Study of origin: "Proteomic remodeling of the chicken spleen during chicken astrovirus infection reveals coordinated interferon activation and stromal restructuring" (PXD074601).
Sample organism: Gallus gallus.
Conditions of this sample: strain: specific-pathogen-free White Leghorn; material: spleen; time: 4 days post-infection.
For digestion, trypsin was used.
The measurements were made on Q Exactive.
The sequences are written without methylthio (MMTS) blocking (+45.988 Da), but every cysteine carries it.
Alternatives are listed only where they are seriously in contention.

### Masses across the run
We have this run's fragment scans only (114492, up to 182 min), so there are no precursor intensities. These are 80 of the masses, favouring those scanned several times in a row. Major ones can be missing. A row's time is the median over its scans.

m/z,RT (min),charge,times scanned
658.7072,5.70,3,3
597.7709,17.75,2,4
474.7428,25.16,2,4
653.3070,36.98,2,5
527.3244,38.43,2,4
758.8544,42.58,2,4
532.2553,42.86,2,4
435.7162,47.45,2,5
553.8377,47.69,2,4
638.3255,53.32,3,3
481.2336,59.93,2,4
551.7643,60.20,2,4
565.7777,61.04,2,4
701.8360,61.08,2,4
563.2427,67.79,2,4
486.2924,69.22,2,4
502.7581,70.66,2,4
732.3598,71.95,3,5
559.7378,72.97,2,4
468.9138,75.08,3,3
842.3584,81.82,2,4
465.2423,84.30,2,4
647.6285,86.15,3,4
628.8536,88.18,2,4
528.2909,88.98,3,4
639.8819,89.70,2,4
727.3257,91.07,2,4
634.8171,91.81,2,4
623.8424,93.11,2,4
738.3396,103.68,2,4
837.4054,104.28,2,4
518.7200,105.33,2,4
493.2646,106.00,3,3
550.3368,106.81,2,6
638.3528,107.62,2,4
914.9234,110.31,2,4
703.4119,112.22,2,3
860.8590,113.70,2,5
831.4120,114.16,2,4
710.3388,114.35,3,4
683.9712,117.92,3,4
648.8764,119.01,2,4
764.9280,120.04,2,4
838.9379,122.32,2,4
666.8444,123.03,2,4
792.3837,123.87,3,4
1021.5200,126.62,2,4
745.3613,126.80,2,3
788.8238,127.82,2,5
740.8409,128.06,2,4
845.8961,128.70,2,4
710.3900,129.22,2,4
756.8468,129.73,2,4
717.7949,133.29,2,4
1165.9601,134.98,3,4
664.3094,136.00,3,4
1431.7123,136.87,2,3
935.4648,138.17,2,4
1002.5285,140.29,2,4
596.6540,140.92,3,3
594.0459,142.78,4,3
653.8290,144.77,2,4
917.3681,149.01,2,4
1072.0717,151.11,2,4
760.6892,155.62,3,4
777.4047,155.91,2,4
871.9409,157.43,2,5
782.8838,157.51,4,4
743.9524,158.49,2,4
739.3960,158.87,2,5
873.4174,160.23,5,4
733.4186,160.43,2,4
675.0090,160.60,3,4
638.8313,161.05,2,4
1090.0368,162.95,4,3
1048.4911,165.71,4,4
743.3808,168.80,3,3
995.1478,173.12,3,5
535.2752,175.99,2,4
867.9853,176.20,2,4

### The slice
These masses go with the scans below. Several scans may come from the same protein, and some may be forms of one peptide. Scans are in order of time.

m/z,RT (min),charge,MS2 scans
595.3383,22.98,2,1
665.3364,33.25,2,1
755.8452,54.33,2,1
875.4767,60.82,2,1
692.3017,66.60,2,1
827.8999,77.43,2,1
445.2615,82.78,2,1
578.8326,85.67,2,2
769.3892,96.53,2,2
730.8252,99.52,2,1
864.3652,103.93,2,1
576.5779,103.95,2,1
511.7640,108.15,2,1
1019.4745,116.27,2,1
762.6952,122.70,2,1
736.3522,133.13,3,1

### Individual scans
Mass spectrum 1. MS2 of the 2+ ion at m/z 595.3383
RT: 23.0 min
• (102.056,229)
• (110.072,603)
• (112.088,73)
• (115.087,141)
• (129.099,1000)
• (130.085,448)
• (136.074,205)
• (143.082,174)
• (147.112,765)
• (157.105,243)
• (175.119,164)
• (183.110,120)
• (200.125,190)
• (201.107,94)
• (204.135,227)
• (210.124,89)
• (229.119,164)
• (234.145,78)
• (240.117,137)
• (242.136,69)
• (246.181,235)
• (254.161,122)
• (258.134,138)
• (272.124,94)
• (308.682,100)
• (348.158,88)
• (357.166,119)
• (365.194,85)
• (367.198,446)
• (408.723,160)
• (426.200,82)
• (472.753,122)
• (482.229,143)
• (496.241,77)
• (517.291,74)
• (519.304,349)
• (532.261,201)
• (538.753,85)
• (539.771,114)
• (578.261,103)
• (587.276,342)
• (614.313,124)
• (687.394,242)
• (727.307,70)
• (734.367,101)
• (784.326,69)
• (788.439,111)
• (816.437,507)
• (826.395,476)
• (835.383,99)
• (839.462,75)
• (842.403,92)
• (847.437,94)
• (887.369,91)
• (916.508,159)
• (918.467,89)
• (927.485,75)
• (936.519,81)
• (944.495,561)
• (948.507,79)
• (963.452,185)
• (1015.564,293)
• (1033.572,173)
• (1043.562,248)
What each peak is:
102.06	immonium E
112.09	immonium R-NH3
130.09	y1-NH3+
147.11	y1+
246.18	y2+
254.16	b2+
308.68	b6++
408.72	b8++
426.20	internal-PAEQ
472.75	b9++
517.29	y10++
519.30	b5+
687.39	b7+
788.44	a8+
816.44	b8+
839.46	y8+
936.52	y9+
944.50	b9+
1015.56	y10-H2O+
1033.57	y10+
1043.56	b10+
Shortlist:
* RPPPAPAEQVK: 99%

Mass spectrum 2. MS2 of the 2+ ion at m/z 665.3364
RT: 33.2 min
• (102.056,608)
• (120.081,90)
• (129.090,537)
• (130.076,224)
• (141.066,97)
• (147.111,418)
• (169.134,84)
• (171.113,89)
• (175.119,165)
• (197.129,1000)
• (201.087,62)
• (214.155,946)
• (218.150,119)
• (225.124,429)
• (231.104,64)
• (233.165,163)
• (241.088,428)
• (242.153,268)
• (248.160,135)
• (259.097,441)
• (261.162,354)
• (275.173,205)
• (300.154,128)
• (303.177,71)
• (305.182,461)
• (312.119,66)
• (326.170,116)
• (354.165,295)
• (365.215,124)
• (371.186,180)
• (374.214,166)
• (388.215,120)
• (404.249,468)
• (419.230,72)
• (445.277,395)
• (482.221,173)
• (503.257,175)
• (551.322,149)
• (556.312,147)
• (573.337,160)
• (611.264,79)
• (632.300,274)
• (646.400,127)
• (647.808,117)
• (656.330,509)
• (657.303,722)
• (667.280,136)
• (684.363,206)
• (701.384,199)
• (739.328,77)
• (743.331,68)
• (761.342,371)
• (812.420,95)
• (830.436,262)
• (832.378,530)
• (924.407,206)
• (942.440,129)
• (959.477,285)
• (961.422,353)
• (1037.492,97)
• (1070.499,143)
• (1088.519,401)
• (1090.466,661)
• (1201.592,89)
What each peak is:
102.06	immonium E
147.11	y1+
214.16	a2+
225.12	b2-NH3+
242.15	b2+
275.17	y2+
354.17	b3-NH3+
371.19	b3+
445.28	y4+
482.22	b4-H2O+
556.31	y5-NH3+
573.34	y5+
611.26	b5-H2O+
656.33	precursor-H2O++
684.36	y6-NH3+
701.38	y6+
739.33	b6-H2O+
812.42	y7-H2O+
830.44	y7+
924.41	b8-H2O+
942.44	y8-NH3+
959.48	y8+
1037.49	b9-H2O+
1070.50	y9-H2O+
1088.52	y9+
1201.59	y10+
Shortlist:
* QLEEEQQGLQK: 99%

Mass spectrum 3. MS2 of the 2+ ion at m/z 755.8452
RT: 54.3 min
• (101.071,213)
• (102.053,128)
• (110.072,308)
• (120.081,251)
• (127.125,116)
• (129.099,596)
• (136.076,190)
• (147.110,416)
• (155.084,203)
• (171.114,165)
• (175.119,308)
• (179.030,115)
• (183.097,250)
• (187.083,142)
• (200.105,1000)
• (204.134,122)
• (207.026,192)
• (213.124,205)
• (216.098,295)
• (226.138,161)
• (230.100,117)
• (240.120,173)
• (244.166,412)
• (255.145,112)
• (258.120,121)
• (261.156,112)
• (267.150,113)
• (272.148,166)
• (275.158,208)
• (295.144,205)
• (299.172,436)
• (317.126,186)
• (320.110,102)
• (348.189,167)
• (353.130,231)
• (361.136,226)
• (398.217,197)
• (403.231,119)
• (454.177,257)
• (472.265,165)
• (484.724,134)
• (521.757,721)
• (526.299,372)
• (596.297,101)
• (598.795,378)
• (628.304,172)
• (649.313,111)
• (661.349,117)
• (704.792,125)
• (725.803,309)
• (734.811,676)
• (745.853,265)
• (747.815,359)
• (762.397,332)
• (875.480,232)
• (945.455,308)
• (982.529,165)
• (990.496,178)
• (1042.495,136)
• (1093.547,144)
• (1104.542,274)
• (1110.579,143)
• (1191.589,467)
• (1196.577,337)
What each peak is:
101.07	immonium Q
102.05	immonium E
147.11	y1+
179.03	a2+
207.03	b2+
320.11	b3+
596.30	y10++
661.35	y5+
762.40	y6+
875.48	y7+
990.50	y8+
1104.54	y9+
1191.59	y10+
Shortlist:
* GCLSNDLTEEQKK: 99%

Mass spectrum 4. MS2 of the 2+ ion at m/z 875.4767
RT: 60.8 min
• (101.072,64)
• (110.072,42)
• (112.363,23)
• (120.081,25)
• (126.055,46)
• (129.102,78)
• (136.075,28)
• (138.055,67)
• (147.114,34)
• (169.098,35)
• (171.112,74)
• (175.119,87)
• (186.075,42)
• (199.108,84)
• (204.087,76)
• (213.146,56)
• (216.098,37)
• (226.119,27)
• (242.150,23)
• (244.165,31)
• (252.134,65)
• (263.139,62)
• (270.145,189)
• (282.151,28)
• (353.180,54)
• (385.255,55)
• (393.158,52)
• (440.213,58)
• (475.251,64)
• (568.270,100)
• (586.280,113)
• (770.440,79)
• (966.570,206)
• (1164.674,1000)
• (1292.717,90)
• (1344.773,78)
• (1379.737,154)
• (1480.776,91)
What each peak is:
101.07	immonium Q
169.10	internal-PA
171.11	a2+
175.12	y1+
199.11	b2+
216.10	internal-SQ
226.12	internal-QP
242.15	a3+
252.13	b3-H2O+
270.15	b3+
353.18	b4-H2O+
385.26	y3+
440.21	b5-H2O+
568.27	b6-H2O+
586.28	b6+
770.44	y7+
966.57	y9+
1164.67	y11+
1292.72	y12+
1379.74	y13+
Shortlist:
* TPATSQPTPVAVSQPIR: 99%

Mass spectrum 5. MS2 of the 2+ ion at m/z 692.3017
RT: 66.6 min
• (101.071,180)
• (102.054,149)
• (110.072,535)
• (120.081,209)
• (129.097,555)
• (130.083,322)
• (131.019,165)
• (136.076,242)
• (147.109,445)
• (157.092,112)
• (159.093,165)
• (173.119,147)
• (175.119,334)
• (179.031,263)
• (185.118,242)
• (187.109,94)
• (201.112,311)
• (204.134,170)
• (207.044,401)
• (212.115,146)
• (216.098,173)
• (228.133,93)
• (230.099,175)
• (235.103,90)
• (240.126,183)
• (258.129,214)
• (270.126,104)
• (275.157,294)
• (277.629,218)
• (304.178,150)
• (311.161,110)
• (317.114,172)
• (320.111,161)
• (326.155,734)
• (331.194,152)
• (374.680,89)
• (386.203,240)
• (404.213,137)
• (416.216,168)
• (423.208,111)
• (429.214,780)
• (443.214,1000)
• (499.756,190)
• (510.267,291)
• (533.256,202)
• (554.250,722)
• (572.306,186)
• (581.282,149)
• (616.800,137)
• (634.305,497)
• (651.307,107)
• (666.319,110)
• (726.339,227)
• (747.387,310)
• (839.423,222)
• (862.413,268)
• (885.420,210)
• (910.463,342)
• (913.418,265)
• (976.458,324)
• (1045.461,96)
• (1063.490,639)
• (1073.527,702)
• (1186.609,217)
What each peak is:
101.07	immonium Q
102.05	immonium E
179.03	a2+
320.11	b3+
386.20	y3-H2O+
404.21	y3+
533.26	y4+
634.31	y5+
747.39	y6+
862.41	y7+
976.46	y8+
1063.49	y9+
Shortlist:
* GCLSNDLTEEQK as its M+1 isotope: 99%

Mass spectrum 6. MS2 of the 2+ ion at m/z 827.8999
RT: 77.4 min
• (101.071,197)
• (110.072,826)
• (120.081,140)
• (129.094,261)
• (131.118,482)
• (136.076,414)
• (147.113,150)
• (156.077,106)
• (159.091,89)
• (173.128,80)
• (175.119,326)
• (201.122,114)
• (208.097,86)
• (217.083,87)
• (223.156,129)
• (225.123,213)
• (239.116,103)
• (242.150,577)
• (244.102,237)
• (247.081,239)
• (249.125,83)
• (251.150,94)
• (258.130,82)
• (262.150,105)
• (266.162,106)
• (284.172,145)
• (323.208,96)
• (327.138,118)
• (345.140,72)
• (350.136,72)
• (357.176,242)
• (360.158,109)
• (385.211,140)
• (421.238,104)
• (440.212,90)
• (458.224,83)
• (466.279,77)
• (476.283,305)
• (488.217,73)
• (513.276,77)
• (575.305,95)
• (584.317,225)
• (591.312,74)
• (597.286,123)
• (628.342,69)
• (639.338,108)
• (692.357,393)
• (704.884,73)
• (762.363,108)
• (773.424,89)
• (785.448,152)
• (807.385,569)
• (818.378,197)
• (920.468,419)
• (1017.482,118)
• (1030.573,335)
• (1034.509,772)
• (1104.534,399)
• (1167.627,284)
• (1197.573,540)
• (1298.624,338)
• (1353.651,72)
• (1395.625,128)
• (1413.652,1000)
What each peak is:
101.07	immonium Q
136.08	immonium Y
173.13	internal-LS-CO
175.12	y1+
201.12	internal-LS
217.08	internal-DT
225.12	b2-NH3+
242.15	b2+
262.15	y2+
345.14	internal-QDT
357.18	b3+
440.21	b4-H2O+
458.22	b4+
476.28	y4+
591.31	y5+
692.36	y6+
807.39	y7+
920.47	y8+
1017.48	y9-NH3+
1034.51	y9+
1197.57	y10+
1298.62	y11+
1413.65	y12+
Shortlist:
* LQDTYNLDTDTLSR: 99%

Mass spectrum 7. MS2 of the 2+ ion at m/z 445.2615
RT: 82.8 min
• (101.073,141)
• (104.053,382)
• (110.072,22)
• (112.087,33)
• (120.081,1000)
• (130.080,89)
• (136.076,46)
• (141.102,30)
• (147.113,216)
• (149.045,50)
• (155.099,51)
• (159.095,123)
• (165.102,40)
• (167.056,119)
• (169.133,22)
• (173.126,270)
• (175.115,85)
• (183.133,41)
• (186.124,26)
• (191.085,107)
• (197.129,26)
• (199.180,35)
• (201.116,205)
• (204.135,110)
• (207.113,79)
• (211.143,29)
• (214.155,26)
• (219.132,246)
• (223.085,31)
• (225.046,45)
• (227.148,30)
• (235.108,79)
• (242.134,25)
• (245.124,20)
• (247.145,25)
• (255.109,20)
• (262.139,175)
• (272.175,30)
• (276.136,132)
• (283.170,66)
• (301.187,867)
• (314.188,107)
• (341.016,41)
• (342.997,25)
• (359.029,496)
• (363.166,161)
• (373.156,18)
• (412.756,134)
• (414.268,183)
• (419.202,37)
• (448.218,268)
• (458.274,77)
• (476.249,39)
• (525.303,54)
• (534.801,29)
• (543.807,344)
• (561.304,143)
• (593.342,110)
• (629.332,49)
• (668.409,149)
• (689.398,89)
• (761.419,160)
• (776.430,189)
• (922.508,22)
What each peak is:
147.11	y1+
159.10	immonium W
173.13	a2+
262.14	y2+
448.22	y3+
561.30	y4+
689.40	y5+
Shortlist:
* TVKLWDK: 80%
* anything else: 20%

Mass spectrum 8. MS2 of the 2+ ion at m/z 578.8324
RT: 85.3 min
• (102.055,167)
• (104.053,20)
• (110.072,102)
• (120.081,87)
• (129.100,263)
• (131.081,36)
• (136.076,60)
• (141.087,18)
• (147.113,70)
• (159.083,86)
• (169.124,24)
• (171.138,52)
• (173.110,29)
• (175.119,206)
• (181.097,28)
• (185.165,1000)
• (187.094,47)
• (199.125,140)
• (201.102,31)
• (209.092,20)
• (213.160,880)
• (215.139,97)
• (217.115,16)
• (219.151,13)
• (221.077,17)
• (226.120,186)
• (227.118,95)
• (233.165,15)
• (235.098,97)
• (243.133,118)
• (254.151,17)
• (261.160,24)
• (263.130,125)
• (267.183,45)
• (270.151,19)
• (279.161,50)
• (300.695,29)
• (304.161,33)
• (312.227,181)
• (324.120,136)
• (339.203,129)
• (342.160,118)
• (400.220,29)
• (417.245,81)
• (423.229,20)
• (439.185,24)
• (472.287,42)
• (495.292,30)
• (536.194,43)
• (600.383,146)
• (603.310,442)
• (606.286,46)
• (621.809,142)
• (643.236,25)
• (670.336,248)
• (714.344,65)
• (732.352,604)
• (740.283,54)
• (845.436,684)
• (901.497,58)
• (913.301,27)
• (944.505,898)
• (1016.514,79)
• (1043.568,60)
What each peak is:
102.06	immonium E
175.12	y1+
185.17	a2+
213.16	b2+
215.14	internal-LE-CO
243.13	internal-LE
304.16	y2+
312.23	b3+
400.22	y3-NH3+
417.25	y3+
603.31	y5+
714.34	y6-H2O+
732.35	y6+
845.44	y7+
944.51	y8+
1043.57	y9+
Shortlist:
* LVVLEGELER: 99%

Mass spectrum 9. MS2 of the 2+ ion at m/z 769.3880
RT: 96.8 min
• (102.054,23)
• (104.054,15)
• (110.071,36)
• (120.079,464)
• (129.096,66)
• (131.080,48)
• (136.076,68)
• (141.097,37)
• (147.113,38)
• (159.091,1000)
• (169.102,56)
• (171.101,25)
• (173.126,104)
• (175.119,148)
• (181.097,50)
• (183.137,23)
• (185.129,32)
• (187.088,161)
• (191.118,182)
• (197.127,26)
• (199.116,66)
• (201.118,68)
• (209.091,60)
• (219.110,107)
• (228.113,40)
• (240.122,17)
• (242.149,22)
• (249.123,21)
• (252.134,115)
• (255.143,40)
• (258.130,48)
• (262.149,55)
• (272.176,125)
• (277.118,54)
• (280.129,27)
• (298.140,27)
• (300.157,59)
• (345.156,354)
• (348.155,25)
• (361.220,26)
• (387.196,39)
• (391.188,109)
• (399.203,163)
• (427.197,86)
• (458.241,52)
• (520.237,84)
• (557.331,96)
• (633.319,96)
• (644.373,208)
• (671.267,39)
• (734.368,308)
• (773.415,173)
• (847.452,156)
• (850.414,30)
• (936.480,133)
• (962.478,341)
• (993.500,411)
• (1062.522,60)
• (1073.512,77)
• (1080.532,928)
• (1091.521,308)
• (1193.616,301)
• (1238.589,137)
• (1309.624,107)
What each peak is:
102.05	immonium E
131.08	a2+
136.08	immonium Y
159.09	immonium W
175.12	y1+
197.13	internal-PV
262.15	y2+
345.16	b3+
361.22	y3+
458.24	b4+
644.37	y6+
773.42	y7+
936.48	y8+
993.50	y9+
1062.52	y10-H2O+
1080.53	y10+
1193.62	y11+
Shortlist:
* SAWLSGYESPVVSR: 99%
Likely also present: EPAFEDITLESER/2 at m/z 768.37, with b3+ 298.14, y4+ 520.24, y5+ 633.32, y6+ 734.37, y7+ 847.45, y8+ 962.48, y9+ 1091.52, y10+ 1238.59, y11+ 1309.62

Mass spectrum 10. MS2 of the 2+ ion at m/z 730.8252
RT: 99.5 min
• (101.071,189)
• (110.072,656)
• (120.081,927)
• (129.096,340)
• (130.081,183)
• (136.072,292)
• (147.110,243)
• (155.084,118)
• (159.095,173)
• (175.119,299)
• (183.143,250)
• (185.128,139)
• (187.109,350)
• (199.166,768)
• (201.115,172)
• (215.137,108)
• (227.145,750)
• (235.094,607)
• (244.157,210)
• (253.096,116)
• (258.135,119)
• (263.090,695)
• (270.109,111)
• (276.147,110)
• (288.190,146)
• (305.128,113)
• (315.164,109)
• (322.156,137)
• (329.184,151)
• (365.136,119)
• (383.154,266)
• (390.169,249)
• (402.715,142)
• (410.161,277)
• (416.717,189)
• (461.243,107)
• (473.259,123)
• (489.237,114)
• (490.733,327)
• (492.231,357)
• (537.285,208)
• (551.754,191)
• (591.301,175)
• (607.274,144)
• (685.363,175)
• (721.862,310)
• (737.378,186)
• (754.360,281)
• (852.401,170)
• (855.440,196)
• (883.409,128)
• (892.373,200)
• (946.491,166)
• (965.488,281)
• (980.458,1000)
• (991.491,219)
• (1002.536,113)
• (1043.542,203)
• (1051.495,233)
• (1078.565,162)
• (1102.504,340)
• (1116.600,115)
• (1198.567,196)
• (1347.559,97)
What each peak is:
120.08	immonium F
235.09	a2+
263.09	b2+
390.17	internal-PEY
410.16	b3+
489.24	internal-PEYV
490.73	y8++
492.23	y4+
591.30	y5+
754.36	y6+
883.41	y7+
980.46	y8+
1051.50	y9+
1198.57	y10+
1347.56	y11+
Shortlist:
* ICFAPEYVSEEK: 99%

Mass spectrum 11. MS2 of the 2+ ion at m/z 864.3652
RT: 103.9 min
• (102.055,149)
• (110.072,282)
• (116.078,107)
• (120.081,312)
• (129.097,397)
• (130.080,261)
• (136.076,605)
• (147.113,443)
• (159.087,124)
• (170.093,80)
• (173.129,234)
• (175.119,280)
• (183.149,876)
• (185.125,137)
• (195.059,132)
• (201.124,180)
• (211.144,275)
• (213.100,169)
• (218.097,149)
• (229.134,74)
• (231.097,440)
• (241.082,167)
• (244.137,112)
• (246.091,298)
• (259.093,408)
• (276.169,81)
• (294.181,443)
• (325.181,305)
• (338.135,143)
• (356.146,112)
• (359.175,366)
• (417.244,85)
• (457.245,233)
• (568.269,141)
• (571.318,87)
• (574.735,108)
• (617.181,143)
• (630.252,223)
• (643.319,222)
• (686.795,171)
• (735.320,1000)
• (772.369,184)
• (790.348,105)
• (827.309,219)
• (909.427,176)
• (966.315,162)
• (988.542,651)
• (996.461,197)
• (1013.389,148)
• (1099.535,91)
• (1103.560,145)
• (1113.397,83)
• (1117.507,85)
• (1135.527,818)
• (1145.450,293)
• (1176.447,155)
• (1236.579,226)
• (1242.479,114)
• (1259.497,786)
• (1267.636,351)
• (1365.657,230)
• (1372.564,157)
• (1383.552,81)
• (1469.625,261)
What each peak is:
102.06	a1+
110.07	immonium H
120.08	immonium F
136.08	immonium Y
147.11	y1+
183.15	internal-PI-CO
211.14	internal-PI
231.10	a2+
241.08	b2-H2O+
259.09	b2+
276.17	y2-H2O+
294.18	y2+
338.14	b3-H2O+
356.15	b3+
457.25	y3+
630.25	y9++
643.32	y4+
686.80	y10++
735.32	y11++
772.37	y5+
909.43	y6+
996.46	y7+
1145.45	y8+
1242.48	y9-NH3+
1259.50	y9+
1469.63	y11+
Shortlist:
* EEPINCSHEWYFK: 99%

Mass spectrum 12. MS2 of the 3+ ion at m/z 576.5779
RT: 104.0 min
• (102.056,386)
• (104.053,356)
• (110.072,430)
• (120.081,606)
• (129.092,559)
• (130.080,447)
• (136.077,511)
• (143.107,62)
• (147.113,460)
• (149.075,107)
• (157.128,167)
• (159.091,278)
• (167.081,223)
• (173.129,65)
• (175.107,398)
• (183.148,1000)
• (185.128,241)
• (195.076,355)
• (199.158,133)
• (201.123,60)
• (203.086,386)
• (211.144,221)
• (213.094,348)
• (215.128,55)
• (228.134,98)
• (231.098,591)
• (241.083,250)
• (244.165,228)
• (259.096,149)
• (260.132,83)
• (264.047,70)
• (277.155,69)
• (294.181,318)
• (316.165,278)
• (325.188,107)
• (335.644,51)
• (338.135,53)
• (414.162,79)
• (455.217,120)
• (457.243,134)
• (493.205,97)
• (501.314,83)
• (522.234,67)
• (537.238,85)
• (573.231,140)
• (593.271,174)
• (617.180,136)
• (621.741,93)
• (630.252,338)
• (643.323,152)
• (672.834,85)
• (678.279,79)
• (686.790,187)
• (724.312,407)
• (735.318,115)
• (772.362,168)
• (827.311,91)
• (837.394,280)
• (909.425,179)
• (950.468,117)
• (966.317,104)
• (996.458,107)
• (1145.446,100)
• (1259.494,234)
The same neutral mass as scan 11, at another charge and at about the same time. The peaks in common include that scan's y5+, y6+, y7+, y8+, y9+, y9++, y10++ and y11++.
What each peak is:
102.06	a1+
110.07	immonium H
120.08	immonium F
136.08	immonium Y
147.11	y1+
159.09	immonium W
183.15	internal-PI-CO
211.14	internal-PI
228.13	internal-IN
231.10	a2+
241.08	b2-H2O+
259.10	b2+
264.05	internal-NC
277.16	y2-NH3+
294.18	y2+
325.19	internal-PIN
338.14	b3-H2O+
455.22	y6++
457.24	y3+
573.23	y8++
621.74	y9-NH3++
630.25	y9++
643.32	y4+
678.28	y10-NH3++
686.79	y10++
735.32	y11++
772.36	y5+
909.43	y6+
996.46	y7+
1145.45	y8+
1259.49	y9+
Shortlist:
* EEPINCSHEWYFK: 99%

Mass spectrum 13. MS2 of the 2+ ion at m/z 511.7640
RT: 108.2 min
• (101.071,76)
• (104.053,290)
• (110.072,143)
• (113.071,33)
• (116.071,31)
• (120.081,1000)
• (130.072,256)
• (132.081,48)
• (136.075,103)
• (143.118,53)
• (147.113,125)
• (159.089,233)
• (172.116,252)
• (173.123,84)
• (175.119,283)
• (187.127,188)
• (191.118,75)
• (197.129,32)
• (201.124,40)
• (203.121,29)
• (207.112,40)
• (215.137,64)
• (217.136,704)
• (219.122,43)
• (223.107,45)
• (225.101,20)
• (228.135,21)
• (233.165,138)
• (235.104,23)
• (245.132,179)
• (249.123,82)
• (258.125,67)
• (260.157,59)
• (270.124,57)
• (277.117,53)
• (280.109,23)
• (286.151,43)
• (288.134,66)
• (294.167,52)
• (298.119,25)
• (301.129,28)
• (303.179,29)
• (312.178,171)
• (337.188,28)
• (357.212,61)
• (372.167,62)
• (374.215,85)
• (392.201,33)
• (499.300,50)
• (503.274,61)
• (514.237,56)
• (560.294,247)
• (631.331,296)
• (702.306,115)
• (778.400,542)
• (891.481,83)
What each peak is:
101.07	immonium Q
104.05	immonium M
120.08	immonium F
159.09	immonium W
175.12	y1+
217.14	a2+
245.13	b2+
258.13	internal-AW
286.15	y2-NH3+
303.18	y2+
374.22	y3+
392.20	b3+
560.29	y4+
631.33	y5+
778.40	y6+
891.48	y7+
Shortlist:
* MLFAWAQR: 99%

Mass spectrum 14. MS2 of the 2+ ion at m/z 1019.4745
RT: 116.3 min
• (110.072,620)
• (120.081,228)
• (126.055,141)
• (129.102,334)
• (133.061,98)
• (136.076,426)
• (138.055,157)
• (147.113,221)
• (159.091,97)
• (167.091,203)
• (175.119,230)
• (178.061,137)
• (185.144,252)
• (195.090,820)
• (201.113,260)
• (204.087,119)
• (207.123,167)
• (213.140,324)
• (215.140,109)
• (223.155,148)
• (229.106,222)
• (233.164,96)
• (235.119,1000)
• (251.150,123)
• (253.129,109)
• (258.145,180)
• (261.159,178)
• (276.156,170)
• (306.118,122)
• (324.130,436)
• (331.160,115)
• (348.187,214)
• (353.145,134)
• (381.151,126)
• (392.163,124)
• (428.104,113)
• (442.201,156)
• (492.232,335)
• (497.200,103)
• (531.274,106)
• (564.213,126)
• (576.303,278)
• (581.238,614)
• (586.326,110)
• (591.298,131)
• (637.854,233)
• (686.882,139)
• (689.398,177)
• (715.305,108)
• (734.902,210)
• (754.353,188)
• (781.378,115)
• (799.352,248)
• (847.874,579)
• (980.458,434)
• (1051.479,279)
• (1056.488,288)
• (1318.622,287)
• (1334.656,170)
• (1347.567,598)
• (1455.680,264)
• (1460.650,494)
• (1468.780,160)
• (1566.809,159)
What each peak is:
110.07	immonium H
120.08	immonium F
129.10	y1-H2O+
136.08	immonium Y
147.11	y1+
258.15	y2-H2O+
276.16	y2+
492.23	y4+
497.20	internal-PHIC
576.30	b5+
591.30	y5+
689.40	b6+
715.31	internal-PHICFA
754.35	y6+
799.35	y13++
847.87	y14++
980.46	y8+
1051.48	y9+
1056.49	b9+
1347.57	y11+
1460.65	y12+
Shortlist:
* VLEPHICFAPEYVSEEK as its M+2 isotope: 90%

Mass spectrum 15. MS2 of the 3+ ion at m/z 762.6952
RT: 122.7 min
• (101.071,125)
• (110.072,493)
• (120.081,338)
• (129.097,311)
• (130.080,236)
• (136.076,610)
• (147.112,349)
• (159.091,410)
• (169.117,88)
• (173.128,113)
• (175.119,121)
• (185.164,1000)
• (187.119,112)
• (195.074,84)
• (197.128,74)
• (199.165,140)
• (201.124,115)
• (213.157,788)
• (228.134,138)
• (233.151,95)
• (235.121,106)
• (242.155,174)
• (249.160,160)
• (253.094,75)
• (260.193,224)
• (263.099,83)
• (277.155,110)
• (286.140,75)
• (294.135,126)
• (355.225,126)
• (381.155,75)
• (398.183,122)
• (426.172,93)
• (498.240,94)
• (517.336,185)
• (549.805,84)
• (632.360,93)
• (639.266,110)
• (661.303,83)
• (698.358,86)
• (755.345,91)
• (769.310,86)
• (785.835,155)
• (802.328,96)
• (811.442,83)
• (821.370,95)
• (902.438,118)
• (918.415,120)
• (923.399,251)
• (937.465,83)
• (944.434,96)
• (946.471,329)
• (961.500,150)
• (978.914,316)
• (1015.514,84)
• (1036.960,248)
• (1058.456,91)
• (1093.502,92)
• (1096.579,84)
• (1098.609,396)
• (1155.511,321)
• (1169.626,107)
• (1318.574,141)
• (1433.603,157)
What each peak is:
101.07	immonium Q
110.07	immonium H
120.08	immonium F
136.08	immonium Y
147.11	y1+
185.16	a2+
213.16	b2+
228.13	internal-VQ
253.09	internal-HD
260.19	y2+
517.34	y5+
632.36	y6+
785.84	y13++
923.40	y16++
978.91	y17-NH3++
1036.96	y18++
1058.46	y9+
1093.50	y19++
1155.51	y10+
1318.57	y11+
1433.60	y12+
Shortlist:
* VLVQGFAHDYPNCYDSGLLK as its M+1 isotope: 99%

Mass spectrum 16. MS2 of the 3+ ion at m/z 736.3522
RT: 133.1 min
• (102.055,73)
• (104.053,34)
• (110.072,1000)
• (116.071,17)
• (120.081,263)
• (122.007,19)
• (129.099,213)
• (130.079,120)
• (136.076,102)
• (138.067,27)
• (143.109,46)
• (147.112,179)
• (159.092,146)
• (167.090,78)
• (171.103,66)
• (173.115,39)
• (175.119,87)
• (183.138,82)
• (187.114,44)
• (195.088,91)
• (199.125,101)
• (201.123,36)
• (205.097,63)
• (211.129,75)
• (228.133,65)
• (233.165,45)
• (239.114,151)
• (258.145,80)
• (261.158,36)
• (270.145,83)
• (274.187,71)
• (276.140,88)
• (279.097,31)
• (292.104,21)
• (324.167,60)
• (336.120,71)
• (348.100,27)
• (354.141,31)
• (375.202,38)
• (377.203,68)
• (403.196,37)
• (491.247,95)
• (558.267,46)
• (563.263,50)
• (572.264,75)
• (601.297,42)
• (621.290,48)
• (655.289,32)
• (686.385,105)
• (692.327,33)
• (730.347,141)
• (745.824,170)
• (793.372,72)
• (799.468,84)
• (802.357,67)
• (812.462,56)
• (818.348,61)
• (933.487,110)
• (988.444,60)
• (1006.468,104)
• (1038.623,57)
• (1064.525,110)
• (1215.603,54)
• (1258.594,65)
What each peak is:
102.06	immonium E
104.05	immonium M
110.07	immonium H
120.08	immonium F
147.11	y1+
195.09	internal-GH
201.12	internal-SI
228.13	internal-IN
239.11	b2+
258.15	y2-H2O+
354.14	b3+
377.20	y3+
491.25	y4+
563.26	b10-H2O++
572.26	b10++
601.30	y10++
621.29	y11-NH3++
730.35	precursor-H2O+++
745.82	b13++
793.37	b14-H2O++
802.36	b14++
818.35	b7-H2O+
933.49	y8+
988.44	b9-H2O+
1006.47	b9+
1064.53	y9+
1258.59	y11+
Shortlist:
* HTDFFTSIGHMTDLINTEK: 99%

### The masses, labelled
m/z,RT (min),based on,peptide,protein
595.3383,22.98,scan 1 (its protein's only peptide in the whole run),RPPPAPAEQVK,ARL9 (rests on one peptide)
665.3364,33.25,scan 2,QLEEEQQGLQK,TPM2
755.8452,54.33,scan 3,GCLSNDLTEEQKK,NQO2
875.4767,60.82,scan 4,TPATSQPTPVAVSQPIR,AFDN
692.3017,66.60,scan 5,GCLSNDLTEEQK as its M+1 isotope,NQO2
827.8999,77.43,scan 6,LQDTYNLDTDTLSR,P4HA1
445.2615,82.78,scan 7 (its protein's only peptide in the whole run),TVKLWDK (uncertain),"POC1A, if the peptide is right (rests on one peptide)"
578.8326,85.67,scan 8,LVVLEGELER,TPM2
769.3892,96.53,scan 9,SAWLSGYESPVVSR,P4HA1
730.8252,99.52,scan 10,ICFAPEYVSEEK,NQO2
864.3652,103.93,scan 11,EEPINCSHEWYFK,NQO2
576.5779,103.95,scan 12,EEPINCSHEWYFK,NQO2
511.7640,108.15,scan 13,MLFAWAQR,NQO2
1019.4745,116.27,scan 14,VLEPHICFAPEYVSEEK as its M+2 isotope,NQO2
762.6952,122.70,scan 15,VLVQGFAHDYPNCYDSGLLK as its M+1 isotope,NQO2
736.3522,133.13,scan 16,HTDFFTSIGHMTDLINTEK,P4HA1

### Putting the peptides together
- Scans 2 and 8: 2 peptides of Tropomyosin beta chain (TPM2, P19352). These scans cover residues 38-48 and 169-178 of its 284 residues.
- Scans 3, 5, 10, 11, 12, 13, 14 and 15: 7 peptides of Ribosyldihydronicotinamide dehydrogenase [quinone] (NQO2, A0A8V0YD42). These scans cover residues 79-91, 120-139, 184-200, 204-211 and 218-230 of its 230 residues.
- Scans 6, 9 and 16: 3 peptides of Prolyl 4-hydroxylase subunit alpha-1 (P4HA1, P16924). These scans cover residues 1-19, 121-134 and 365-378 of its 516 residues.